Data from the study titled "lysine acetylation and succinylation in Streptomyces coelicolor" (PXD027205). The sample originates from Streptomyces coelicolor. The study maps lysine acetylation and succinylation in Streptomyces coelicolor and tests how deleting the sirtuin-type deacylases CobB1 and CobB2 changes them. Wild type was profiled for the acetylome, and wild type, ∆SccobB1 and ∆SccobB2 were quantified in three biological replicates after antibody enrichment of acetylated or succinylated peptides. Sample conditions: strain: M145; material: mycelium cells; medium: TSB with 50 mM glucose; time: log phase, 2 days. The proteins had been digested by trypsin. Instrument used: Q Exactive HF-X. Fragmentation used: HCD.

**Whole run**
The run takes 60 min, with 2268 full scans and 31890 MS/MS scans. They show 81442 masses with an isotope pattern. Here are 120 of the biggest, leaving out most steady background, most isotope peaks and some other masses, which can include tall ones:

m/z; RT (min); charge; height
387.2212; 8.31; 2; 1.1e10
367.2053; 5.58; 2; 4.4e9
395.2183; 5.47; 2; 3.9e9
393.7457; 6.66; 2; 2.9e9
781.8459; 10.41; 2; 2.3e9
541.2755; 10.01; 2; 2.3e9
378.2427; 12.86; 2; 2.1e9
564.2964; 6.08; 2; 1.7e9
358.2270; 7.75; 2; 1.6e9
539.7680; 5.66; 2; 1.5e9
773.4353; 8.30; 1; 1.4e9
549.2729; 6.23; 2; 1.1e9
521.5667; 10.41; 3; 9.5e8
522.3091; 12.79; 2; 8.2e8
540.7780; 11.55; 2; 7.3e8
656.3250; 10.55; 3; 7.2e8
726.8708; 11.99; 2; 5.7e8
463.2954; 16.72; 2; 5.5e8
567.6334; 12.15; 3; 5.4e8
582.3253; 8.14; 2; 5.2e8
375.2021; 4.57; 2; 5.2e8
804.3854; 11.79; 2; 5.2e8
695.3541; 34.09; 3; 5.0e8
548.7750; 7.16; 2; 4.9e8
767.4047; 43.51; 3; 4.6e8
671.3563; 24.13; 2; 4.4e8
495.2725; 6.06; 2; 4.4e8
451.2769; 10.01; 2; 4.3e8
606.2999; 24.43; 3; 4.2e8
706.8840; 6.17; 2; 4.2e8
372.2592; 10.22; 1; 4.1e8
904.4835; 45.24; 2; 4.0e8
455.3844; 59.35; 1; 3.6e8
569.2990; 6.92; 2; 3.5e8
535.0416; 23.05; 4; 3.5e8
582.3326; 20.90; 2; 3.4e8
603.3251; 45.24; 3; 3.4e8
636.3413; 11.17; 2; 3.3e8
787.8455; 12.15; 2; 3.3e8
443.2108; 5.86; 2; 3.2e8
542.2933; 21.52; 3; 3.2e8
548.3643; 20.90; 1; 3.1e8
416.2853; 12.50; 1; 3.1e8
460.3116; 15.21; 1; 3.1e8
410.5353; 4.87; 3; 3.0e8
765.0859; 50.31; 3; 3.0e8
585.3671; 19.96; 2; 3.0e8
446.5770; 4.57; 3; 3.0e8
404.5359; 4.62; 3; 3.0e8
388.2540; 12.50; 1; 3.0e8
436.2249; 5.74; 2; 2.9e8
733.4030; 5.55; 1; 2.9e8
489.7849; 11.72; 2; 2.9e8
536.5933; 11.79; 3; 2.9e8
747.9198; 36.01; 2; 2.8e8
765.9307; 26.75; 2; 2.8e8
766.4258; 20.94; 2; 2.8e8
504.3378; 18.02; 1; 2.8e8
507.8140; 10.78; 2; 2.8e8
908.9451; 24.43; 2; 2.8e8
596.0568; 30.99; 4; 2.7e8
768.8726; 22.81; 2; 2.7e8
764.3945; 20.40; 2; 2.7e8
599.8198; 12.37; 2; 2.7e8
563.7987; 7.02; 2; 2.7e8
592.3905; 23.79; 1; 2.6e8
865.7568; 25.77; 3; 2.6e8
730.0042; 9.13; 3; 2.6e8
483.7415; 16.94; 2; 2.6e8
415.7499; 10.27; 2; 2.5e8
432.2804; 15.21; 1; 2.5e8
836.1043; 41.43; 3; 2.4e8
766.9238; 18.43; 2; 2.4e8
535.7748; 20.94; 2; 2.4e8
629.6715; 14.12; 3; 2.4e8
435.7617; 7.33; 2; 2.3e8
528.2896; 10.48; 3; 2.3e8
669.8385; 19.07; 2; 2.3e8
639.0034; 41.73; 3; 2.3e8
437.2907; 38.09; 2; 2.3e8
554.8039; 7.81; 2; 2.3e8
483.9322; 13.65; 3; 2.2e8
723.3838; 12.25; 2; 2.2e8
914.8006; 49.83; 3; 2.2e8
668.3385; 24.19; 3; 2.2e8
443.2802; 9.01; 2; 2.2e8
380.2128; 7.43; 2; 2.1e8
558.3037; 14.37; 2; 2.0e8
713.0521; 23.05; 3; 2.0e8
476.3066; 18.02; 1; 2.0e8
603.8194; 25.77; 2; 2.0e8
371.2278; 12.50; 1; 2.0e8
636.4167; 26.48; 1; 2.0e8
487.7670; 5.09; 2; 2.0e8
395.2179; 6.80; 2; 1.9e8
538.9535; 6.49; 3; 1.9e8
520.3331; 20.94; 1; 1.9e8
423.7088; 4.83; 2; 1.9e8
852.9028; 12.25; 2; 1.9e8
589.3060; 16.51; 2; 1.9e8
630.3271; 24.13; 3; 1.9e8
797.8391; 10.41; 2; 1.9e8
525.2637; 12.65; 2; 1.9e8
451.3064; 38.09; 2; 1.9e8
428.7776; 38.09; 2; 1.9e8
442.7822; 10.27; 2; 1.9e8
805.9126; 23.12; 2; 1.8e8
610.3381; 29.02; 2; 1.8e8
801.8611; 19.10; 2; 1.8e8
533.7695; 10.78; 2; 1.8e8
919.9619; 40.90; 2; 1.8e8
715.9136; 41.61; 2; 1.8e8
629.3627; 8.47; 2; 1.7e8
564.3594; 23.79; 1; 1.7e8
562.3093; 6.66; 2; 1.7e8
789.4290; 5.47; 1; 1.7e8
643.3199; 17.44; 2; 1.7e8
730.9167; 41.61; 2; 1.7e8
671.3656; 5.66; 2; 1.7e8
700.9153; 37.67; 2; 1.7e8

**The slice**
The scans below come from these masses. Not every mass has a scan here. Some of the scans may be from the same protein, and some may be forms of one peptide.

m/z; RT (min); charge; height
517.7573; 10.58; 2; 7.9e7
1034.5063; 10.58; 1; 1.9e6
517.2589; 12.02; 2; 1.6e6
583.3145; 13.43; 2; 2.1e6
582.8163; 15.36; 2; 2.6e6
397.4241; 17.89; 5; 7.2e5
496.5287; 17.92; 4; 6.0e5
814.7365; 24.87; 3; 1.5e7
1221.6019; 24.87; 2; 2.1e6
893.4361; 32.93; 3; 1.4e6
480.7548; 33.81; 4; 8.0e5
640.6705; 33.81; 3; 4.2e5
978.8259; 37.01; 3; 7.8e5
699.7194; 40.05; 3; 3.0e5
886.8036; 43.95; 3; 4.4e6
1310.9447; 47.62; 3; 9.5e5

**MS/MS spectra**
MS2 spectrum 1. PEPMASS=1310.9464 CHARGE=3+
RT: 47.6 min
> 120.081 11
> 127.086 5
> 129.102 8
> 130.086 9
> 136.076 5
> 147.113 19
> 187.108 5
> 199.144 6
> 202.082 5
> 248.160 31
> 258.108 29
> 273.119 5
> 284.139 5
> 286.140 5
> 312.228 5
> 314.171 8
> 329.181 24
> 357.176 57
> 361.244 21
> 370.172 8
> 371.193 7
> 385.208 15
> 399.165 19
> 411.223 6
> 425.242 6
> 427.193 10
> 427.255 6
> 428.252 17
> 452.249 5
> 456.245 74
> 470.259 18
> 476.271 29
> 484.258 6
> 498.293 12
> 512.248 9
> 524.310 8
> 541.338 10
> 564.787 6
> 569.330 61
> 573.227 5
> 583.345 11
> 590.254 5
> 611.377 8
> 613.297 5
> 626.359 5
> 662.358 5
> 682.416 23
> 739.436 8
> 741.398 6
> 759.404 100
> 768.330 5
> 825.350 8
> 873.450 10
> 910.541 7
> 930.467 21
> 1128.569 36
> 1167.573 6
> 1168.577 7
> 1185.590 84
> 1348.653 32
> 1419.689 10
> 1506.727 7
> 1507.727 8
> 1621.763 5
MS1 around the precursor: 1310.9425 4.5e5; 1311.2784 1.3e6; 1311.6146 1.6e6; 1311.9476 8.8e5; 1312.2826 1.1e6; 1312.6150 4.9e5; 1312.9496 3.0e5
Assignment: AADVVILGK(ac)TNMDEFAMGSSTENSAYGPTGNPWDLTK at M+1 (0.95)
Annotation:
> 120.081 11 immonium F
> 127.086 5 unknown
> 129.102 8 y1-H2O
> 130.086 9 y1-NH3
> 136.076 5 immonium Y
> 147.113 19 y1
> 187.108 5 unknown
> 199.144 6 internal-VV
> 202.082 5 internal-NS
> 248.160 31 y2
> 258.108 29 b3
> 273.119 5 internal-NSA
> 284.139 5 internal-PW
> 286.140 5 internal-ADV
> 312.228 5 internal-VVI
> 314.171 8 internal-DVV
> 329.181 24 a4
> 357.176 57 b4
> 361.244 21 y3
> 370.172 8 internal-PTGN
> 371.193 7 unknown
> 385.208 15 internal-ADVV
> 399.165 19 internal-PWD
> 411.223 6 unknown
> 425.242 6 unknown
> 427.193 10 unknown
> 427.255 6 internal-DVVI
> 428.252 17 a5
> 452.249 5 unknown
> 456.245 74 b5
> 470.259 18 unknown
> 476.271 29 y4
> 484.258 6 unknown
> 498.293 12 unknown
> 512.248 9 internal-PWDL
> 524.310 8 unknown
> 541.338 10 a6
> 564.787 6 y10++
> 569.330 61 b6
> 573.227 5 unknown
> 583.345 11 unknown
> 590.254 5 unknown
> 611.377 8 unknown
> 613.297 5 internal-PWDLT
> 626.359 5 unknown
> 662.358 5 unknown
> 682.416 23 b7
> 739.436 8 b8
> 741.398 6 y6-H2O
> 759.404 100 y6
> 768.330 5 unknown
> 825.350 8 unknown
> 873.450 10 y7
> 910.541 7 unknown
> 930.467 21 y8
> 1128.569 36 y10
> 1167.573 6 y11-H2O
> 1168.577 7 y11-H2O 13C
> 1185.590 84 y11
> 1348.653 32 y12
> 1419.689 10 y13
> 1506.727 7 y14
> 1507.727 8 y14 13C
> 1621.763 5 unknown

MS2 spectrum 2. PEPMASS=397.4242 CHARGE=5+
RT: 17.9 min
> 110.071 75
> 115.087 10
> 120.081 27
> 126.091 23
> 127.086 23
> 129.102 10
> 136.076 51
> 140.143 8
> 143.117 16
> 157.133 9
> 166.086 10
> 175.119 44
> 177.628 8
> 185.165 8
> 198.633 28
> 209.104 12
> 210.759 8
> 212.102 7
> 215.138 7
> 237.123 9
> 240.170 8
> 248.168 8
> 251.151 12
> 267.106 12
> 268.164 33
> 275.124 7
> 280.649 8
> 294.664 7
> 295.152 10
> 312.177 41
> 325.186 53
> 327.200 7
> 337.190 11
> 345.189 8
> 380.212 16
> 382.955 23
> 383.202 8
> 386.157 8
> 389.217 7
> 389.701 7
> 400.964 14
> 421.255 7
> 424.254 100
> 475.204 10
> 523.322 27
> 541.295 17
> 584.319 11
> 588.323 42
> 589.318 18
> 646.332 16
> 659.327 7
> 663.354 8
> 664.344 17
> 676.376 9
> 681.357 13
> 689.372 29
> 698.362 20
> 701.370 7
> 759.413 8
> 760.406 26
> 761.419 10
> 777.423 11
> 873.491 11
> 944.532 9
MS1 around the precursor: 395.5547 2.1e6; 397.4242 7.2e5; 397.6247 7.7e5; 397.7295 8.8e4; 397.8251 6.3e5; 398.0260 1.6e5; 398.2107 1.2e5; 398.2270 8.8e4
Assignment: PK(ac)GVVIEHHALATYLHR (0.99)
Annotation:
> 110.071 75 immonium H
> 115.087 10 unknown
> 120.081 27 unknown
> 126.091 23 immonium K(ac)-NH3
> 127.086 23 unknown
> 129.102 10 unknown
> 136.076 51 immonium Y
> 140.143 8 unknown
> 143.117 16 immonium K(ac)
> 157.133 9 unknown
> 166.086 10 unknown
> 175.119 44 y1
> 177.628 8 unknown
> 185.165 8 unknown
> 198.633 28 unknown
> 209.104 12 internal-HA
> 210.759 8 unknown
> 212.102 7 unknown
> 215.138 7 unknown
> 237.123 9 unknown
> 240.170 8 a2
> 248.168 8 unknown
> 251.151 12 internal-LH
> 267.106 12 internal-EH
> 268.164 33 b2
> 275.124 7 internal-HH
> 280.649 8 unknown
> 294.664 7 y4++
> 295.152 10 y2-NH3
> 312.177 41 y2
> 325.186 53 b3
> 327.200 7 internal-K(ac)GV
> 337.190 11 unknown
> 345.189 8 y5++
> 380.212 16 unknown
> 382.955 23 unknown
> 383.202 8 unknown
> 386.157 8 unknown
> 389.217 7 unknown
> 389.701 7 unknown
> 400.964 14 unknown
> 421.255 7 unknown
> 424.254 100 b4
> 475.204 10 internal-EHHA
> 523.322 27 b5
> 541.295 17 y9++
> 584.319 11 unknown
> 588.323 42 y4
> 589.318 18 unknown
> 646.332 16 unknown
> 659.327 7 unknown
> 663.354 8 unknown
> 664.344 17 unknown
> 676.376 9 unknown
> 681.357 13 unknown
> 689.372 29 y5
> 698.362 20 unknown
> 701.370 7 unknown
> 759.413 8 unknown
> 760.406 26 y6
> 761.419 10 unknown
> 777.423 11 unknown
> 873.491 11 y7
> 944.532 9 y8

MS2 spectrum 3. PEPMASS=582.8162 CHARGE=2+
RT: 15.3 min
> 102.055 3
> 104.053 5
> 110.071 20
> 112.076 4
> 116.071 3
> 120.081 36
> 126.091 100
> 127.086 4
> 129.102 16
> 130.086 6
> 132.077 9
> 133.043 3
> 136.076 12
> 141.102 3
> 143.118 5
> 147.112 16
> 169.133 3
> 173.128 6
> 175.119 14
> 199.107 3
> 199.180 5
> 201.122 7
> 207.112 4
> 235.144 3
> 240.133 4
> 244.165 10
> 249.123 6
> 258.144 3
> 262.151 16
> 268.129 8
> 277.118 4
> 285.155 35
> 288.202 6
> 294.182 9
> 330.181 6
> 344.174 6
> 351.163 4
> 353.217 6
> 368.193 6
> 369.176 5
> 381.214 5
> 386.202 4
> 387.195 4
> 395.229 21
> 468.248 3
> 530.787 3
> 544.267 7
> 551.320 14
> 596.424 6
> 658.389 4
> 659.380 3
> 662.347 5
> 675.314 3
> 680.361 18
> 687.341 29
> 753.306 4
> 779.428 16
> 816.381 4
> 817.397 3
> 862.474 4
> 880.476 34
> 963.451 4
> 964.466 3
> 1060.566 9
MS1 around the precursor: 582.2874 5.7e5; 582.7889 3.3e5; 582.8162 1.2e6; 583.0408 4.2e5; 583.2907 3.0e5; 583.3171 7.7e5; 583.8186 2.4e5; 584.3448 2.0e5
Assignment: NK(ac)TVEGVTFK (0.99)
Annotation:
> 102.055 3 immonium E
> 104.053 5 unknown
> 110.071 20 unknown
> 112.076 4 unknown
> 116.071 3 unknown
> 120.081 36 immonium F
> 126.091 100 immonium K(ac)-NH3
> 127.086 4 unknown
> 129.102 16 y1-H2O
> 130.086 6 y1-NH3
> 132.077 9 unknown
> 133.043 3 unknown
> 136.076 12 unknown
> 141.102 3 unknown
> 143.118 5 immonium K(ac)
> 147.112 16 y1
> 169.133 3 unknown
> 173.128 6 unknown
> 175.119 14 unknown
> 199.107 3 unknown
> 199.180 5 unknown
> 201.122 7 unknown
> 207.112 4 unknown
> 235.144 3 unknown
> 240.133 4 internal-GVT-H2O
> 244.165 10 unknown
> 249.123 6 unknown
> 258.144 3 internal-GVT
> 262.151 16 unknown
> 268.129 8 b2-NH3
> 277.118 4 unknown
> 285.155 35 b2
> 288.202 6 unknown
> 294.182 9 y2
> 330.181 6 unknown
> 344.174 6 unknown
> 351.163 4 unknown
> 353.217 6 unknown
> 368.193 6 b3-H2O
> 369.176 5 b3-NH3
> 381.214 5 y7-H2O++
> 386.202 4 b3
> 387.195 4 unknown
> 395.229 21 y3
> 468.248 3 b4-NH3
> 530.787 3 unknown
> 544.267 7 unknown
> 551.320 14 y5
> 596.424 6 unknown
> 658.389 4 unknown
> 659.380 3 unknown
> 662.347 5 y6-H2O
> 675.314 3 unknown
> 680.361 18 y6
> 687.341 29 unknown
> 753.306 4 unknown
> 779.428 16 y7
> 816.381 4 unknown
> 817.397 3 unknown
> 862.474 4 unknown
> 880.476 34 y8
> 963.451 4 unknown
> 964.466 3 unknown
> 1060.566 9 unknown

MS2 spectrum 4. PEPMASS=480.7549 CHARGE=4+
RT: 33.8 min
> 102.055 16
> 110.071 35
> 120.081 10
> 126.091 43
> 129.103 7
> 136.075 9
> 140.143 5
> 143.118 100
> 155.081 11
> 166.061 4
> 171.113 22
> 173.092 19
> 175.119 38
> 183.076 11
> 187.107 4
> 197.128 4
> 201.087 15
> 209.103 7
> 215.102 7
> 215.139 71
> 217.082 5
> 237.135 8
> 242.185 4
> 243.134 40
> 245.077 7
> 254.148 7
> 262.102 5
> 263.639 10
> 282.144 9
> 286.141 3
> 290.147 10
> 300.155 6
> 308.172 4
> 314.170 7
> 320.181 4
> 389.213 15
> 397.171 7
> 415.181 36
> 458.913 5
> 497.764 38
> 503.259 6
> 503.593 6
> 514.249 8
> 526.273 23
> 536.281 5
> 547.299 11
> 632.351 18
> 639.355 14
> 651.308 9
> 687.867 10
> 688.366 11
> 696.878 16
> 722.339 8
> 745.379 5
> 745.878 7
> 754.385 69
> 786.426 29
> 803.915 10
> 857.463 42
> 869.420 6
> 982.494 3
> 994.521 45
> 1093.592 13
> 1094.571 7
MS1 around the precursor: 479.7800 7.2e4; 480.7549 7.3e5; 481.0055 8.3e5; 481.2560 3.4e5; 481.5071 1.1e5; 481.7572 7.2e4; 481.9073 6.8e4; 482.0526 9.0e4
Assignment: IEAVDEK(ac)VHAFLHVDR (0.99)
Annotation:
> 102.055 16 immonium E
> 110.071 35 immonium H
> 120.081 10 immonium F
> 126.091 43 immonium K(ac)-NH3
> 129.103 7 unknown
> 136.075 9 unknown
> 140.143 5 unknown
> 143.118 100 immonium K(ac)
> 155.081 11 unknown
> 166.061 4 unknown
> 171.113 22 internal-AV
> 173.092 19 internal-EA-CO
> 175.119 38 y1
> 183.076 11 internal-EA-H2O
> 187.107 4 internal-VD-CO
> 197.128 4 unknown
> 201.087 15 internal-EA
> 209.103 7 internal-HA
> 215.102 7 internal-VD
> 215.139 71 a2
> 217.082 5 internal-DE-CO
> 237.135 8 internal-VH
> 242.185 4 unknown
> 243.134 40 b2
> 245.077 7 internal-DE
> 254.148 7 unknown
> 262.102 5 unknown
> 263.639 10 y4++
> 282.144 9 internal-EK(ac)-H2O
> 286.141 3 internal-AVD
> 290.147 10 y2
> 300.155 6 internal-EK(ac)
> 308.172 4 internal-VHA
> 314.170 7 b3
> 320.181 4 y5++
> 389.213 15 y3
> 397.171 7 internal-DEK(ac)-H2O
> 415.181 36 internal-DEK(ac)
> 458.913 5 unknown
> 497.764 38 y8++
> 503.259 6 y12+++
> 503.593 6 y12+++ 13C
> 514.249 8 internal-VDEK(ac)
> 526.273 23 y4
> 536.281 5 y13+++
> 547.299 11 y9++
> 632.351 18 y10++
> 639.355 14 y5
> 651.308 9 unknown
> 687.867 10 y11-H2O++
> 688.366 11 y11-H2O++ 13C
> 696.878 16 y11++
> 722.339 8 unknown
> 745.379 5 y12-H2O++
> 745.878 7 y12-NH3++
> 754.385 69 y12++
> 786.426 29 y6
> 803.915 10 y13++
> 857.463 42 y7
> 869.420 6 unknown
> 982.494 3 unknown
> 994.521 45 y8
> 1093.592 13 y9
> 1094.571 7 unknown

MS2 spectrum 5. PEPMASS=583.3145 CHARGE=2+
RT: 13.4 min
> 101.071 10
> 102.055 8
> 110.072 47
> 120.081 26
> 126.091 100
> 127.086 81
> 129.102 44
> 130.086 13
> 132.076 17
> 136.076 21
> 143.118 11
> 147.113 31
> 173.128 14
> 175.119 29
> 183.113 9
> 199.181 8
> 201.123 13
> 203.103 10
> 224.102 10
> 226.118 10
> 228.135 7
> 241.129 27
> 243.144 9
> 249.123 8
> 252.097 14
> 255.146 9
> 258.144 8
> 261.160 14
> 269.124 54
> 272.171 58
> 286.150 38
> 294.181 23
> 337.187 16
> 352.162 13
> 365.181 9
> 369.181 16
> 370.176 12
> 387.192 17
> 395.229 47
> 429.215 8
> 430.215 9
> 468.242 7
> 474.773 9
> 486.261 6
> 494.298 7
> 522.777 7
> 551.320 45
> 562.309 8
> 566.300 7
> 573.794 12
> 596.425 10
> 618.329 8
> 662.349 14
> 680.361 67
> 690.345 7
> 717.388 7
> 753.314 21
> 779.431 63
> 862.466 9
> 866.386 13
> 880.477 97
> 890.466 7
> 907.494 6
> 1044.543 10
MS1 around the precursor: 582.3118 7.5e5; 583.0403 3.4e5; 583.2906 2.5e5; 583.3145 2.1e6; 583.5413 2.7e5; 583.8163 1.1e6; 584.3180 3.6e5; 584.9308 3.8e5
Against scan 3, this peptide measures about 1.00 Da heavier. Shared peaks include that scan's y1, y2, y3, y5, y6, y7 and y8. Moved by the same mass: scan 3's b2 to 286.150.
Assignment: NK(carb)TVEGVTFK (0.90)
Annotation:
> 101.071 10 unknown
> 102.055 8 immonium E
> 110.072 47 unknown
> 120.081 26 immonium F
> 126.091 100 unknown
> 127.086 81 unknown
> 129.102 44 y1-H2O
> 130.086 13 y1-NH3
> 132.076 17 unknown
> 136.076 21 unknown
> 143.118 11 unknown
> 147.113 31 y1
> 173.128 14 internal-TV-CO
> 175.119 29 unknown
> 183.113 9 internal-TV-H2O
> 199.181 8 unknown
> 201.123 13 internal-TV
> 203.103 10 unknown
> 224.102 10 unknown
> 226.118 10 unknown
> 228.135 7 unknown
> 241.129 27 unknown
> 243.144 9 unknown
> 249.123 8 internal-TF
> 252.097 14 unknown
> 255.146 9 unknown
> 258.144 8 internal-GVT
> 261.160 14 unknown
> 269.124 54 b2-NH3
> 272.171 58 unknown
> 286.150 38 b2
> 294.181 23 y2
> 337.187 16 unknown
> 352.162 13 unknown
> 365.181 9 unknown
> 369.181 16 unknown
> 370.176 12 b3-NH3
> 387.192 17 unknown
> 395.229 47 y3
> 429.215 8 unknown
> 430.215 9 unknown
> 468.242 7 unknown
> 474.773 9 unknown
> 486.261 6 b4
> 494.298 7 y4
> 522.777 7 unknown
> 551.320 45 y5
> 562.309 8 unknown
> 566.300 7 unknown
> 573.794 12 unknown
> 596.425 10 unknown
> 618.329 8 unknown
> 662.349 14 y6-H2O
> 680.361 67 y6
> 690.345 7 unknown
> 717.388 7 unknown
> 753.314 21 unknown
> 779.431 63 y7
> 862.466 9 y8-H2O
> 866.386 13 unknown
> 880.477 97 y8
> 890.466 7 unknown
> 907.494 6 unknown
> 1044.543 10 unknown

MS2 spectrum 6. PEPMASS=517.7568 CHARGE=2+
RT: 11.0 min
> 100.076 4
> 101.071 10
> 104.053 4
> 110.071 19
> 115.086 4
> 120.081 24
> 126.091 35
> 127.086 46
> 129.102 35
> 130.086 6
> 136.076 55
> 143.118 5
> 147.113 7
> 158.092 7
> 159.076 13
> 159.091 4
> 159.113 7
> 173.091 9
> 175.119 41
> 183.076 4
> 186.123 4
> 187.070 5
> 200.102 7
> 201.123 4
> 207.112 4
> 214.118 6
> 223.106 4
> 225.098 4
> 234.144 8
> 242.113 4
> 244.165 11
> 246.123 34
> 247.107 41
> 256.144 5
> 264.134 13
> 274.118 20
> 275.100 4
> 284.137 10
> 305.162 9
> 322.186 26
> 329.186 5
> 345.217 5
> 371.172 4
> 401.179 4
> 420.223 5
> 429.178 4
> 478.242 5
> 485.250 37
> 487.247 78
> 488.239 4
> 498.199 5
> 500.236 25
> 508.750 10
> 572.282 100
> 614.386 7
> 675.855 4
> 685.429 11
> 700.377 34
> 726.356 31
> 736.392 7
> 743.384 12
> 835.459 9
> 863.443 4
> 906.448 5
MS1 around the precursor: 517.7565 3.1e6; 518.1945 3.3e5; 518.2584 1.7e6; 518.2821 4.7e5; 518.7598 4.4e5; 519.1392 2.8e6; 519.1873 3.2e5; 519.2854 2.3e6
Assignment: QYK(ac)SYFR at M+1 (0.90)
Annotation:
> 100.076 4 unknown
> 101.071 10 a1
> 104.053 4 unknown
> 110.071 19 unknown
> 115.086 4 unknown
> 120.081 24 immonium F
> 126.091 35 immonium K(ac)-NH3
> 127.086 46 unknown
> 129.102 35 unknown
> 130.086 6 unknown
> 136.076 55 immonium Y
> 143.118 5 immonium K(ac)
> 147.113 7 unknown
> 158.092 7 y1-NH3
> 159.076 13 unknown
> 159.091 4 unknown
> 159.113 7 unknown
> 173.091 9 unknown
> 175.119 41 y1
> 183.076 4 unknown
> 186.123 4 unknown
> 187.070 5 unknown
> 200.102 7 unknown
> 201.123 4 unknown
> 207.112 4 unknown
> 214.118 6 unknown
> 223.106 4 unknown
> 225.098 4 unknown
> 234.144 8 unknown
> 242.113 4 unknown
> 244.165 11 unknown
> 246.123 34 unknown
> 247.107 41 unknown
> 256.144 5 unknown
> 264.134 13 a2
> 274.118 20 b2-H2O
> 275.100 4 b2-NH3
> 284.137 10 unknown
> 305.162 9 y2-NH3
> 322.186 26 y2
> 329.186 5 unknown
> 345.217 5 unknown
> 371.172 4 unknown
> 401.179 4 unknown
> 420.223 5 unknown
> 429.178 4 unknown
> 478.242 5 unknown
> 485.250 37 y3
> 487.247 78 unknown
> 488.239 4 unknown
> 498.199 5 unknown
> 500.236 25 unknown
> 508.750 10 precursor-NH3++
> 572.282 100 y4
> 614.386 7 unknown
> 675.855 4 unknown
> 685.429 11 unknown
> 700.377 34 unknown
> 726.356 31 unknown
> 736.392 7 unknown
> 743.384 12 unknown
> 835.459 9 unknown
> 863.443 4 unknown
> 906.448 5 unknown

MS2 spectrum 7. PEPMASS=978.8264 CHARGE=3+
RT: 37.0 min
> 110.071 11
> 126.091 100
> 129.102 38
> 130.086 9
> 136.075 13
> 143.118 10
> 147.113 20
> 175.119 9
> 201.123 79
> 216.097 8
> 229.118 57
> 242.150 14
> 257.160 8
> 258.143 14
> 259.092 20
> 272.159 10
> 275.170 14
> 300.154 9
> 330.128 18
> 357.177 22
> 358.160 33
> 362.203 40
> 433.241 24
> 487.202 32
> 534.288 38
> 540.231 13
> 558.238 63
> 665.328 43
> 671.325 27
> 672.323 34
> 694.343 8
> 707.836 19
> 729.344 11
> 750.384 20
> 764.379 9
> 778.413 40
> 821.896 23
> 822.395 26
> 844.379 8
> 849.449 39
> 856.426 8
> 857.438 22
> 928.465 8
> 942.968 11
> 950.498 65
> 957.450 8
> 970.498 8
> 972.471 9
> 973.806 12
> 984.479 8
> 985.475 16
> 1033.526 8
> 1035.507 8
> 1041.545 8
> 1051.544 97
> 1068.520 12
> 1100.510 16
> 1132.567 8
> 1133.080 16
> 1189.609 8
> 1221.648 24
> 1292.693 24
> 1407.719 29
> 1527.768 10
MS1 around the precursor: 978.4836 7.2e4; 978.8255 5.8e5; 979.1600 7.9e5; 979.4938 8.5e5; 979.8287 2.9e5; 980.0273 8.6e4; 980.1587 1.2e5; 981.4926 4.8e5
Assignment: GYLGRPALSAERFTADPHGAPGSRMYR at M+1 (0.60)
Annotation:
> 110.071 11 immonium H
> 126.091 100 unknown
> 129.102 38 unknown
> 130.086 9 unknown
> 136.075 13 immonium Y
> 143.118 10 unknown
> 147.113 20 unknown
> 175.119 9 y1
> 201.123 79 unknown
> 216.097 8 unknown
> 229.118 57 unknown
> 242.150 14 unknown
> 257.160 8 unknown
> 258.143 14 unknown
> 259.092 20 unknown
> 272.159 10 unknown
> 275.170 14 unknown
> 300.154 9 unknown
> 330.128 18 unknown
> 357.177 22 unknown
> 358.160 33 unknown
> 362.203 40 unknown
> 433.241 24 unknown
> 487.202 32 unknown
> 534.288 38 unknown
> 540.231 13 unknown
> 558.238 63 unknown
> 665.328 43 unknown
> 671.325 27 unknown
> 672.323 34 y12++
> 694.343 8 y5-H2O
> 707.836 19 y13++
> 729.344 11 unknown
> 750.384 20 unknown
> 764.379 9 unknown
> 778.413 40 unknown
> 821.896 23 unknown
> 822.395 26 unknown
> 844.379 8 unknown
> 849.449 39 unknown
> 856.426 8 unknown
> 857.438 22 unknown
> 928.465 8 unknown
> 942.968 11 unknown
> 950.498 65 unknown
> 957.450 8 unknown
> 970.498 8 b18++
> 972.471 9 precursor-H2O+++
> 973.806 12 unknown
> 984.479 8 unknown
> 985.475 16 unknown
> 1033.526 8 unknown
> 1035.507 8 unknown
> 1041.545 8 unknown
> 1051.544 97 unknown
> 1068.520 12 unknown
> 1100.510 16 unknown
> 1132.567 8 unknown
> 1133.080 16 unknown
> 1189.609 8 unknown
> 1221.648 24 unknown
> 1292.693 24 unknown
> 1407.719 29 unknown
> 1527.768 10 unknown

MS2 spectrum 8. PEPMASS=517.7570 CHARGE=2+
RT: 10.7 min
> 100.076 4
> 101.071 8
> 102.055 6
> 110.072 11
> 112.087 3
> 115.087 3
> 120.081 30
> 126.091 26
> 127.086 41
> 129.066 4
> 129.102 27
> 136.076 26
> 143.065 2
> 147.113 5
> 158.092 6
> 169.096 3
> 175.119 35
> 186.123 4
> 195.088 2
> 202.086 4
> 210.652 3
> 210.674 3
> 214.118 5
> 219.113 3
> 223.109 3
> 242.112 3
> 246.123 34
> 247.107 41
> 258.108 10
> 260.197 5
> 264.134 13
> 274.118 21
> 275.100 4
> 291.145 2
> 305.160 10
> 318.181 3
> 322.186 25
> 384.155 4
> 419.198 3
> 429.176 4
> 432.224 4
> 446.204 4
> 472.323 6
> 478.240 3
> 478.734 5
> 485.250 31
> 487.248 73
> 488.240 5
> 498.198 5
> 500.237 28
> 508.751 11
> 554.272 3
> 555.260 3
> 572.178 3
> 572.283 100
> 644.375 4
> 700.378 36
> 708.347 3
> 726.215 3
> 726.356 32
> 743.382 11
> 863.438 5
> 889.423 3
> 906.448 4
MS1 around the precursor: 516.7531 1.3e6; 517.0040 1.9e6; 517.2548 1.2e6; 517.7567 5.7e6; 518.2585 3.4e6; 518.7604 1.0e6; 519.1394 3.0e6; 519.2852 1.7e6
Assignment: QYK(ac)SYFR at M+1 (0.90)
Annotation:
> 100.076 4 unknown
> 101.071 8 a1
> 102.055 6 unknown
> 110.072 11 unknown
> 112.087 3 immonium R-NH3
> 115.087 3 unknown
> 120.081 30 immonium F
> 126.091 26 immonium K(ac)-NH3
> 127.086 41 unknown
> 129.066 4 unknown
> 129.102 27 unknown
> 136.076 26 immonium Y
> 143.065 2 unknown
> 147.113 5 unknown
> 158.092 6 y1-NH3
> 169.096 3 unknown
> 175.119 35 y1
> 186.123 4 unknown
> 195.088 2 unknown
> 202.086 4 unknown
> 210.652 3 unknown
> 210.674 3 unknown
> 214.118 5 unknown
> 219.113 3 unknown
> 223.109 3 unknown
> 242.112 3 unknown
> 246.123 34 unknown
> 247.107 41 unknown
> 258.108 10 unknown
> 260.197 5 unknown
> 264.134 13 a2
> 274.118 21 b2-H2O
> 275.100 4 b2-NH3
> 291.145 2 unknown
> 305.160 10 y2-NH3
> 318.181 3 unknown
> 322.186 25 y2
> 384.155 4 unknown
> 419.198 3 unknown
> 429.176 4 unknown
> 432.224 4 unknown
> 446.204 4 unknown
> 472.323 6 unknown
> 478.240 3 unknown
> 478.734 5 unknown
> 485.250 31 y3
> 487.248 73 unknown
> 488.240 5 unknown
> 498.198 5 unknown
> 500.237 28 unknown
> 508.751 11 precursor-NH3++
> 554.272 3 y4-H2O
> 555.260 3 y4-NH3
> 572.178 3 unknown
> 572.283 100 y4
> 644.375 4 unknown
> 700.378 36 unknown
> 708.347 3 unknown
> 726.215 3 unknown
> 726.356 32 unknown
> 743.382 11 unknown
> 863.438 5 unknown
> 889.423 3 unknown
> 906.448 4 unknown

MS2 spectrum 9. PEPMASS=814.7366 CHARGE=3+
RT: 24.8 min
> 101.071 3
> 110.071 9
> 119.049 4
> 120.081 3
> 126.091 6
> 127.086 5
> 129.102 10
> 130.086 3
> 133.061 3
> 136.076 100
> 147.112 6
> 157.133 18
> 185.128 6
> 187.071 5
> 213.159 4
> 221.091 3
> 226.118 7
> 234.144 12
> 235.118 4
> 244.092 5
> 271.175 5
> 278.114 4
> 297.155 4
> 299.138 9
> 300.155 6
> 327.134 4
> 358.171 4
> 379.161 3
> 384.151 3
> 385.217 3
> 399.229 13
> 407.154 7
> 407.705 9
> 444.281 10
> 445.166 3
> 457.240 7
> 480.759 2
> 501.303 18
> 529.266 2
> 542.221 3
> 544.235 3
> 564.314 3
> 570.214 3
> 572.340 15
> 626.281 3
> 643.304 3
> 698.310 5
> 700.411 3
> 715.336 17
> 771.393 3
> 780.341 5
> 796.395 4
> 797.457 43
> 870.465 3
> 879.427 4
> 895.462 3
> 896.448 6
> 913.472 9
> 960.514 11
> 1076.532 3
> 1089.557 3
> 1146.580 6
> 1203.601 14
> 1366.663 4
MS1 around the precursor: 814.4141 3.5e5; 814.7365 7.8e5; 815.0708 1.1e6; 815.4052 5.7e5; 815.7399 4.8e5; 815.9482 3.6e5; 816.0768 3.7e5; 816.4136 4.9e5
Assignment: VK(carb)NSGADVVYYGGEYPQAGPLSK (0.65) or (carb)-VKNSGADVVYYGGEYPQAGPLSK (0.25)
Annotation (first sequence):
> 101.071 3 immonium Q
> 110.071 9 unknown
> 119.049 4 unknown
> 120.081 3 unknown
> 126.091 6 unknown
> 127.086 5 b2-H2O++
> 129.102 10 y1-H2O
> 130.086 3 y1-NH3
> 133.061 3 unknown
> 136.076 100 immonium Y
> 147.112 6 y1
> 157.133 18 unknown
> 185.128 6 unknown
> 187.071 5 internal-AD
> 213.159 4 unknown
> 221.091 3 internal-YG
> 226.118 7 internal-PQ
> 234.144 12 y2
> 235.118 4 unknown
> 244.092 5 internal-GAD
> 271.175 5 b2
> 278.114 4 internal-YGG
> 297.155 4 internal-PQA
> 299.138 9 internal-YY-CO
> 300.155 6 unknown
> 327.134 4 internal-YY
> 358.171 4 b7++
> 379.161 3 unknown
> 384.151 3 unknown
> 385.217 3 b3
> 399.229 13 y8++
> 407.154 7 internal-YGGE
> 407.705 9 b8++
> 444.281 10 y4
> 445.166 3 unknown
> 457.240 7 b9++
> 480.759 2 y9++
> 501.303 18 y5
> 529.266 2 unknown
> 542.221 3 unknown
> 544.235 3 unknown
> 564.314 3 internal-PQAGPL
> 570.214 3 unknown
> 572.340 15 y6
> 626.281 3 unknown
> 643.304 3 unknown
> 698.310 5 b7-NH3
> 700.411 3 unknown
> 715.336 17 b7
> 771.393 3 unknown
> 780.341 5 unknown
> 796.395 4 b8-H2O
> 797.457 43 y8
> 870.465 3 unknown
> 879.427 4 unknown
> 895.462 3 b9-H2O
> 896.448 6 b9-NH3
> 913.472 9 b9
> 960.514 11 y9
> 1076.532 3 b10
> 1089.557 3 y10
> 1146.580 6 y11
> 1203.601 14 y12
> 1366.663 4 y13

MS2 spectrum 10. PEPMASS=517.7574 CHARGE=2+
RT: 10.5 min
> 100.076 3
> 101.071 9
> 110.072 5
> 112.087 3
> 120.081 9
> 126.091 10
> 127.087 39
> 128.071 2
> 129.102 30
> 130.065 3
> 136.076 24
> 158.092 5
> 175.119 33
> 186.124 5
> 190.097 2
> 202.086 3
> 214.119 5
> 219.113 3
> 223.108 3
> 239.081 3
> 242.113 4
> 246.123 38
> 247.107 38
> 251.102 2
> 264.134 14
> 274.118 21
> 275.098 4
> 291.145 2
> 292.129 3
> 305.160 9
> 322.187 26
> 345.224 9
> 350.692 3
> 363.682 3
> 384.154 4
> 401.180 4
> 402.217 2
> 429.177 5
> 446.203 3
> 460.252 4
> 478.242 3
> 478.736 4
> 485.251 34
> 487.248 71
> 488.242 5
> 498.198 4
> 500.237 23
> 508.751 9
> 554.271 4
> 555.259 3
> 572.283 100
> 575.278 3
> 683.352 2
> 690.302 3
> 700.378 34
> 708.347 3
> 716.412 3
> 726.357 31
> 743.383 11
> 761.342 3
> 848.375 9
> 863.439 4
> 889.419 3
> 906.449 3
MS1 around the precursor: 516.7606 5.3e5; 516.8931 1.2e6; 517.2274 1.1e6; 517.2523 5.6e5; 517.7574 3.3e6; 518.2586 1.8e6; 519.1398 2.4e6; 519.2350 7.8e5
Assignment: QYK(carb)SYFR (0.90)
Annotation:
> 100.076 3 unknown
> 101.071 9 a1
> 110.072 5 unknown
> 112.087 3 immonium R-NH3
> 120.081 9 immonium F
> 126.091 10 unknown
> 127.087 39 unknown
> 128.071 2 unknown
> 129.102 30 unknown
> 130.065 3 unknown
> 136.076 24 immonium Y
> 158.092 5 y1-NH3
> 175.119 33 y1
> 186.124 5 unknown
> 190.097 2 unknown
> 202.086 3 unknown
> 214.119 5 unknown
> 219.113 3 unknown
> 223.108 3 internal-SY-CO
> 239.081 3 unknown
> 242.113 4 unknown
> 246.123 38 unknown
> 247.107 38 unknown
> 251.102 2 internal-SY
> 264.134 14 a2
> 274.118 21 b2-H2O
> 275.098 4 unknown
> 291.145 2 unknown
> 292.129 3 b2
> 305.160 9 y2-NH3
> 322.187 26 y2
> 345.224 9 unknown
> 350.692 3 unknown
> 363.682 3 y5-NH3++
> 384.154 4 unknown
> 401.180 4 unknown
> 402.217 2 unknown
> 429.177 5 unknown
> 446.203 3 b3-NH3
> 460.252 4 unknown
> 478.242 3 unknown
> 478.736 4 unknown
> 485.251 34 y3
> 487.248 71 unknown
> 488.242 5 unknown
> 498.198 4 unknown
> 500.237 23 unknown
> 508.751 9 precursor-H2O++
> 554.271 4 y4-H2O
> 555.259 3 y4-NH3
> 572.283 100 y4
> 575.278 3 unknown
> 683.352 2 unknown
> 690.302 3 unknown
> 700.378 34 unknown
> 708.347 3 unknown
> 716.412 3 unknown
> 726.357 31 y5-NH3
> 743.383 11 y5
> 761.342 3 unknown
> 848.375 9 unknown
> 863.439 4 unknown
> 889.419 3 y6-NH3
> 906.449 3 y6

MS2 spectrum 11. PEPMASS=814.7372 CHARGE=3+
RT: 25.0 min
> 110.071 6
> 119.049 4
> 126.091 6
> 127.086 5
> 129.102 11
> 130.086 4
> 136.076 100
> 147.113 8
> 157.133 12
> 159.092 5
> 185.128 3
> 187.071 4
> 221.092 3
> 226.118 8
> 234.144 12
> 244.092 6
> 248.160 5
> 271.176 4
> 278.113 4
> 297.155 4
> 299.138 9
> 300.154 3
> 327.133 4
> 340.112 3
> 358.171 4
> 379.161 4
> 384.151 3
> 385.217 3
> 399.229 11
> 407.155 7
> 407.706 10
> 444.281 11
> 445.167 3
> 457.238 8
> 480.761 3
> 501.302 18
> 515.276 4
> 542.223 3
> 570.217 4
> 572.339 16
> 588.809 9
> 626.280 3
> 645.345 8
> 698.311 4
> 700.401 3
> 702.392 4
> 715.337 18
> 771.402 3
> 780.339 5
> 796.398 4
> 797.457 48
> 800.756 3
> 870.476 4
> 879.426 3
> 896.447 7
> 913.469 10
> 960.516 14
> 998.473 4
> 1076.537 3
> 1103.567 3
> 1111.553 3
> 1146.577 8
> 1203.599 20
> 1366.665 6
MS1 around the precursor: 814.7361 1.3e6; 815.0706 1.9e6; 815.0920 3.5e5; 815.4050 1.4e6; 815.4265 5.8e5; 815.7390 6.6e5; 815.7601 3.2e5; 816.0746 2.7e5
Assignment: VK(carb)NSGADVVYYGGEYPQAGPLSK (0.65) or (carb)-VKNSGADVVYYGGEYPQAGPLSK (0.25)
Annotation (first sequence):
> 110.071 6 unknown
> 119.049 4 unknown
> 126.091 6 unknown
> 127.086 5 b2-H2O++
> 129.102 11 y1-H2O
> 130.086 4 y1-NH3
> 136.076 100 immonium Y
> 147.113 8 y1
> 157.133 12 unknown
> 159.092 5 unknown
> 185.128 3 unknown
> 187.071 4 internal-AD
> 221.092 3 internal-YG
> 226.118 8 internal-PQ
> 234.144 12 y2
> 244.092 6 internal-GAD
> 248.160 5 unknown
> 271.176 4 b2
> 278.113 4 internal-YGG
> 297.155 4 internal-PQA
> 299.138 9 internal-YY-CO
> 300.154 3 unknown
> 327.133 4 internal-YY
> 340.112 3 unknown
> 358.171 4 b7++
> 379.161 4 unknown
> 384.151 3 unknown
> 385.217 3 b3
> 399.229 11 y8++
> 407.155 7 internal-YGGE
> 407.706 10 b8++
> 444.281 11 y4
> 445.167 3 unknown
> 457.238 8 b9++
> 480.761 3 y9++
> 501.302 18 y5
> 515.276 4 unknown
> 542.223 3 unknown
> 570.217 4 unknown
> 572.339 16 y6
> 588.809 9 unknown
> 626.280 3 unknown
> 645.345 8 unknown
> 698.311 4 b7-NH3
> 700.401 3 y7
> 702.392 4 unknown
> 715.337 18 b7
> 771.402 3 unknown
> 780.339 5 unknown
> 796.398 4 b8-H2O
> 797.457 48 y8
> 800.756 3 unknown
> 870.476 4 unknown
> 879.426 3 unknown
> 896.447 7 b9-NH3
> 913.469 10 b9
> 960.516 14 y9
> 998.473 4 unknown
> 1076.537 3 b10
> 1103.567 3 unknown
> 1111.553 3 unknown
> 1146.577 8 y11
> 1203.599 20 y12
> 1366.665 6 y13

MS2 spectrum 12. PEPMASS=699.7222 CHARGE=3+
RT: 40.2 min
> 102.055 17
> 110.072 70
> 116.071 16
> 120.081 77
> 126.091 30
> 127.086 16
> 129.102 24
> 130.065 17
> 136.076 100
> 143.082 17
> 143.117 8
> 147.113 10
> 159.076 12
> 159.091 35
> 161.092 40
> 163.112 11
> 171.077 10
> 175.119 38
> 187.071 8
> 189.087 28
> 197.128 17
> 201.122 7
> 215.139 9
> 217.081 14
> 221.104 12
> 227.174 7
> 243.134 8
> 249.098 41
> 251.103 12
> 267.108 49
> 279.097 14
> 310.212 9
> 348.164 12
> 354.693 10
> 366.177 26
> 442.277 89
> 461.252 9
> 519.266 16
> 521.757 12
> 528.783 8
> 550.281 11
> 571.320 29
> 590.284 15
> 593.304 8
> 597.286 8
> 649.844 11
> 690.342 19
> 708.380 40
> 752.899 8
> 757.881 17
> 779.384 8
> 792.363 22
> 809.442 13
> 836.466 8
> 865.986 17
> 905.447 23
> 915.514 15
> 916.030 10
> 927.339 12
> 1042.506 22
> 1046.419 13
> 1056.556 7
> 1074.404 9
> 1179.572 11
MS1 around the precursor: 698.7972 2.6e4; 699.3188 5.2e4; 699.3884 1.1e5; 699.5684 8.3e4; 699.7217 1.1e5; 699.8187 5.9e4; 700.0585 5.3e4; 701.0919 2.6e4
Assignment: EHVLLLLVHHIASDAWSR at M+1 (0.99)
Annotation:
> 102.055 17 a1
> 110.072 70 immonium H
> 116.071 16 unknown
> 120.081 77 unknown
> 126.091 30 unknown
> 127.086 16 unknown
> 129.102 24 unknown
> 130.065 17 unknown
> 136.076 100 unknown
> 143.082 17 unknown
> 143.117 8 unknown
> 147.113 10 unknown
> 159.076 12 unknown
> 159.091 35 immonium W
> 161.092 40 unknown
> 163.112 11 unknown
> 171.077 10 unknown
> 175.119 38 y1
> 187.071 8 unknown
> 189.087 28 unknown
> 197.128 17 unknown
> 201.122 7 unknown
> 215.139 9 unknown
> 217.081 14 unknown
> 221.104 12 unknown
> 227.174 7 unknown
> 243.134 8 unknown
> 249.098 41 b2-H2O
> 251.103 12 unknown
> 267.108 49 b2
> 279.097 14 unknown
> 310.212 9 unknown
> 348.164 12 b3-H2O
> 354.693 10 unknown
> 366.177 26 b3
> 442.277 89 unknown
> 461.252 9 b4-H2O
> 519.266 16 y4
> 521.757 12 y9++
> 528.783 8 unknown
> 550.281 11 unknown
> 571.320 29 unknown
> 590.284 15 y10++
> 593.304 8 unknown
> 597.286 8 unknown
> 649.844 11 unknown
> 690.342 19 unknown
> 708.380 40 unknown
> 752.899 8 y13++
> 757.881 17 unknown
> 779.384 8 unknown
> 792.363 22 y7
> 809.442 13 y14++
> 836.466 8 unknown
> 865.986 17 y15++
> 905.447 23 y8
> 915.514 15 y16++
> 916.030 10 unknown
> 927.339 12 unknown
> 1042.506 22 y9
> 1046.419 13 unknown
> 1056.556 7 unknown
> 1074.404 9 unknown
> 1179.572 11 y10

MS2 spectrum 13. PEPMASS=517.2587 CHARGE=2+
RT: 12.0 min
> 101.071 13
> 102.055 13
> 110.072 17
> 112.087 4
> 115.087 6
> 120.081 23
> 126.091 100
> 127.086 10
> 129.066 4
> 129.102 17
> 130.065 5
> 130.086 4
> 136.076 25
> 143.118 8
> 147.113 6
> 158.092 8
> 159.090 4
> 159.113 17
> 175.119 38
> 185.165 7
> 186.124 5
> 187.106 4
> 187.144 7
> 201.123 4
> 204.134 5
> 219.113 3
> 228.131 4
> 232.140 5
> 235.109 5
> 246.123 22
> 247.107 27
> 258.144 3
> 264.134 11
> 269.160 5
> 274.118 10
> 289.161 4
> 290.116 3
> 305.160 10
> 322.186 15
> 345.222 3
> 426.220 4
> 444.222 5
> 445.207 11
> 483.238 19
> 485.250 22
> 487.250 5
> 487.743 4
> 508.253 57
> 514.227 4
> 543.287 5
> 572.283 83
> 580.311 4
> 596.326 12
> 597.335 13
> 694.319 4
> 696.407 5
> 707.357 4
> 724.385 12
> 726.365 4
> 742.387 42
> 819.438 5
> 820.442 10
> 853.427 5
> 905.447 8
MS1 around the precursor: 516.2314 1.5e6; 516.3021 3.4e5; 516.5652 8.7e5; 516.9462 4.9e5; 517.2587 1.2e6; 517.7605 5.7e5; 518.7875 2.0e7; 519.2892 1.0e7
Against scan 10, the neutral mass is about 1.00 Da lighter. Shared peaks include scan 10's y1, y2, y3 and y4. Moved by the same mass: that scan's y5 to 742.387, y6 to 905.447.
Assignment: QYK(ac)SYFR (0.99)
Annotation:
> 101.071 13 a1
> 102.055 13 unknown
> 110.072 17 unknown
> 112.087 4 immonium R-NH3
> 115.087 6 unknown
> 120.081 23 immonium F
> 126.091 100 immonium K(ac)-NH3
> 127.086 10 unknown
> 129.066 4 unknown
> 129.102 17 unknown
> 130.065 5 unknown
> 130.086 4 unknown
> 136.076 25 immonium Y
> 143.118 8 immonium K(ac)
> 147.113 6 unknown
> 158.092 8 y1-NH3
> 159.090 4 unknown
> 159.113 17 unknown
> 175.119 38 y1
> 185.165 7 unknown
> 186.124 5 unknown
> 187.106 4 unknown
> 187.144 7 unknown
> 201.123 4 unknown
> 204.134 5 unknown
> 219.113 3 unknown
> 228.131 4 unknown
> 232.140 5 unknown
> 235.109 5 unknown
> 246.123 22 unknown
> 247.107 27 unknown
> 258.144 3 internal-K(ac)S
> 264.134 11 a2
> 269.160 5 unknown
> 274.118 10 b2-H2O
> 289.161 4 unknown
> 290.116 3 unknown
> 305.160 10 y2-NH3
> 322.186 15 y2
> 345.222 3 unknown
> 426.220 4 unknown
> 444.222 5 b3-H2O
> 445.207 11 b3-NH3
> 483.238 19 unknown
> 485.250 22 y3
> 487.250 5 unknown
> 487.743 4 unknown
> 508.253 57 precursor-H2O++
> 514.227 4 unknown
> 543.287 5 unknown
> 572.283 83 y4
> 580.311 4 unknown
> 596.326 12 unknown
> 597.335 13 unknown
> 694.319 4 b5-H2O
> 696.407 5 unknown
> 707.357 4 unknown
> 724.385 12 unknown
> 726.365 4 unknown
> 742.387 42 y5
> 819.438 5 unknown
> 820.442 10 unknown
> 853.427 5 unknown
> 905.447 8 y6

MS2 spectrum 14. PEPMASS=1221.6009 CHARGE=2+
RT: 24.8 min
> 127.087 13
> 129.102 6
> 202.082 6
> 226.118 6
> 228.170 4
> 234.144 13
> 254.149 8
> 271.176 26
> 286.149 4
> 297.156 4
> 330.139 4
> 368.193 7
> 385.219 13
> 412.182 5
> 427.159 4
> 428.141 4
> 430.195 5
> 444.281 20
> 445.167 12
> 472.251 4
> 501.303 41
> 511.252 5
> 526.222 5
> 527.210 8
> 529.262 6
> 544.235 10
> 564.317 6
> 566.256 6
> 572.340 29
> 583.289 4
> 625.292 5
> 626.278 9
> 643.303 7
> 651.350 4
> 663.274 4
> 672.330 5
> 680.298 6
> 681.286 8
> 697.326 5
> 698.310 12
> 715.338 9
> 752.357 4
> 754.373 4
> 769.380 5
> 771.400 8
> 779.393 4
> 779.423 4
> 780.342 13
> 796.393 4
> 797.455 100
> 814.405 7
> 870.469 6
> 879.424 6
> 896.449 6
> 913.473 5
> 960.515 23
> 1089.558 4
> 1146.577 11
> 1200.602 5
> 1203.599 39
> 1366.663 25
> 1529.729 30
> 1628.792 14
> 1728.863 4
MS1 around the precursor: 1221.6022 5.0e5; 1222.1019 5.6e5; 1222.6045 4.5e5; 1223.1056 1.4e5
Assignment: VK(carb)NSGADVVYYGGEYPQAGPLSK (0.90)
Annotation:
> 127.087 13 unknown
> 129.102 6 y1-H2O
> 202.082 6 internal-NS
> 226.118 6 internal-PQ
> 228.170 4 unknown
> 234.144 13 y2
> 254.149 8 b2-NH3
> 271.176 26 b2
> 286.149 4 internal-K(carb)N
> 297.156 4 internal-PQA
> 330.139 4 internal-NSGA
> 368.193 7 b3-NH3
> 385.219 13 b3
> 412.182 5 unknown
> 427.159 4 unknown
> 428.141 4 unknown
> 430.195 5 unknown
> 444.281 20 y4
> 445.167 12 unknown
> 472.251 4 b4
> 501.303 41 y5
> 511.252 5 unknown
> 526.222 5 unknown
> 527.210 8 unknown
> 529.262 6 unknown
> 544.235 10 unknown
> 564.317 6 internal-PQAGPL
> 566.256 6 unknown
> 572.340 29 y6
> 583.289 4 b6-NH3
> 625.292 5 unknown
> 626.278 9 unknown
> 643.303 7 unknown
> 651.350 4 unknown
> 663.274 4 unknown
> 672.330 5 unknown
> 680.298 6 unknown
> 681.286 8 unknown
> 697.326 5 b7-H2O
> 698.310 12 b7-NH3
> 715.338 9 b7
> 752.357 4 unknown
> 754.373 4 unknown
> 769.380 5 unknown
> 771.400 8 unknown
> 779.393 4 unknown
> 779.423 4 unknown
> 780.342 13 unknown
> 796.393 4 b8-H2O
> 797.455 100 y8
> 814.405 7 b8
> 870.469 6 unknown
> 879.424 6 unknown
> 896.449 6 b9-NH3
> 913.473 5 b9
> 960.515 23 y9
> 1089.558 4 y10
> 1146.577 11 y11
> 1200.602 5 unknown
> 1203.599 39 y12
> 1366.663 25 y13
> 1529.729 30 y14
> 1628.792 14 y15
> 1728.863 4 unknown

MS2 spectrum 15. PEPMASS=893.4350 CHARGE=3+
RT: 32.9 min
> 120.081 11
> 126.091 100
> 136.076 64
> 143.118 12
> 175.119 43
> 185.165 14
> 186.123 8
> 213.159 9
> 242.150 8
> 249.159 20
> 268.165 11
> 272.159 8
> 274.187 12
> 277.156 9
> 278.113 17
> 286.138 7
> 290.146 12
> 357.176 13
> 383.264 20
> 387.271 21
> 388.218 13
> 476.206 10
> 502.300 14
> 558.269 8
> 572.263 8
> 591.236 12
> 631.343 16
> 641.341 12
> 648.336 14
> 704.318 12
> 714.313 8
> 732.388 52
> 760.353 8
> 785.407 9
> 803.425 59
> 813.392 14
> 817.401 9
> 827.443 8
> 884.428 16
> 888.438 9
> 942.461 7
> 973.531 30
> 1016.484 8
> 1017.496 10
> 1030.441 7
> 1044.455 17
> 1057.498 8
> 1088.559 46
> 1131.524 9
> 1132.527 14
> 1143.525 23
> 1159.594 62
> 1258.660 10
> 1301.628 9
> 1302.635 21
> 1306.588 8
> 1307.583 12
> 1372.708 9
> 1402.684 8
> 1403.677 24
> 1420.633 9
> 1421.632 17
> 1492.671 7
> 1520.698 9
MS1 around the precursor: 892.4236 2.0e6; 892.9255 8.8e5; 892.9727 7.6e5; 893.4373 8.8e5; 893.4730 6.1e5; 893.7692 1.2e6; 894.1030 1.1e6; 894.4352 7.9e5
Assignment: IYEGNHVAC(cam)VYNVADK(ac)ATEDLVR (0.99)
Annotation:
> 120.081 11 unknown
> 126.091 100 immonium K(ac)-NH3
> 136.076 64 immonium Y
> 143.118 12 immonium K(ac)
> 175.119 43 y1
> 185.165 14 internal-LV-CO
> 186.123 8 unknown
> 213.159 9 internal-LV
> 242.150 8 internal-K(ac)A
> 249.159 20 a2
> 268.165 11 unknown
> 272.159 8 unknown
> 274.187 12 y2
> 277.156 9 b2
> 278.113 17 internal-YN
> 286.138 7 internal-DK(ac)
> 290.146 12 unknown
> 357.176 13 internal-ADK(ac)
> 383.264 20 unknown
> 387.271 21 y3
> 388.218 13 unknown
> 476.206 10 unknown
> 502.300 14 y4
> 558.269 8 unknown
> 572.263 8 b10++
> 591.236 12 unknown
> 631.343 16 y5
> 641.341 12 unknown
> 648.336 14 unknown
> 704.318 12 unknown
> 714.313 8 b6
> 732.388 52 y6
> 760.353 8 b13++
> 785.407 9 y7-H2O
> 803.425 59 y7
> 813.392 14 b7
> 817.401 9 unknown
> 827.443 8 unknown
> 884.428 16 b8
> 888.438 9 unknown
> 942.461 7 unknown
> 973.531 30 y8
> 1016.484 8 unknown
> 1017.496 10 unknown
> 1030.441 7 unknown
> 1044.455 17 b9
> 1057.498 8 unknown
> 1088.559 46 y9
> 1131.524 9 unknown
> 1132.527 14 unknown
> 1143.525 23 b10
> 1159.594 62 y10
> 1258.660 10 y11
> 1301.628 9 unknown
> 1302.635 21 unknown
> 1306.588 8 b11
> 1307.583 12 b11 13C
> 1372.708 9 y12
> 1402.684 8 unknown
> 1403.677 24 unknown
> 1420.633 9 b12
> 1421.632 17 unknown
> 1492.671 7 unknown
> 1520.698 9 unknown

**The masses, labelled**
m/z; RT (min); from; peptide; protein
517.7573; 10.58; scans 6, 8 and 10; QYK(carb)SYFR; Branched chain amino acid binding protein (Q9S2J5)
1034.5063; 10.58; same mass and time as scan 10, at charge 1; QYK(carb)SYFR; Branched chain amino acid binding protein (Q9S2J5)
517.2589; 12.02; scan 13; QYK(ac)SYFR; Branched chain amino acid binding protein (Q9S2J5)
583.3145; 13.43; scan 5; NK(carb)TVEGVTFK; Branched chain amino acid binding protein (Q9S2J5)
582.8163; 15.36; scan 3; NK(ac)TVEGVTFK; Branched chain amino acid binding protein (Q9S2J5)
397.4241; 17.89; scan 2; PK(ac)GVVIEHHALATYLHR; cdaPSI
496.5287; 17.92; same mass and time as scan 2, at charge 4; PK(ac)GVVIEHHALATYLHR; cdaPSI
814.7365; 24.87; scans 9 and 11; VK(carb)NSGADVVYYGGEYPQAGPLSK (site uncertain); Branched chain amino acid binding protein (Q9S2J5)
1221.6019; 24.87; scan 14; VK(carb)NSGADVVYYGGEYPQAGPLSK; Branched chain amino acid binding protein (Q9S2J5)
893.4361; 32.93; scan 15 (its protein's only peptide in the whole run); IYEGNHVAC(cam)VYNVADK(ac)ATEDLVR; murD (rests on one peptide)
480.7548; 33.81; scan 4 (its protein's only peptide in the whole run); IEAVDEK(ac)VHAFLHVDR; gatA (rests on one peptide)
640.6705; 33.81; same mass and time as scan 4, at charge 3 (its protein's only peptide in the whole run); IEAVDEK(ac)VHAFLHVDR; gatA (rests on one peptide)
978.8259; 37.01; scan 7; GYLGRPALSAERFTADPHGAPGSRMYR at M+1 (uncertain); cdaPSI, if the peptide is right
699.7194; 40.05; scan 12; EHVLLLLVHHIASDAWSR at M+1; a variant or close relative of cdaPSI
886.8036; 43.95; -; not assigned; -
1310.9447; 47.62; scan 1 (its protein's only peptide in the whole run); AADVVILGK(ac)TNMDEFAMGSSTENSAYGPTGNPWDLTK at M+1; gatA (rests on one peptide)

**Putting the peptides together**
- Scans 1 and 4: 2 peptides of Glutamyl-tRNA(Gln) amidotransferase subunit A (gatA, Q9Z580). These scans cover residues 34-49 and 114-150 of its 497 residues.
- Scans 2 and 12: 2 peptides of CDA peptide synthetase I (cdaPSI, Q9Z4X6) or of its close relatives. Scan 7 may belong here too.
- Scans 3, 5, 6, 8, 9, 10, 11, 13 and 14: 3 peptides of Branched chain amino acid binding protein (SCO2008, Q9S2J5). These scans cover residues 83-92, 167-173 and 246-268 of its 418 residues.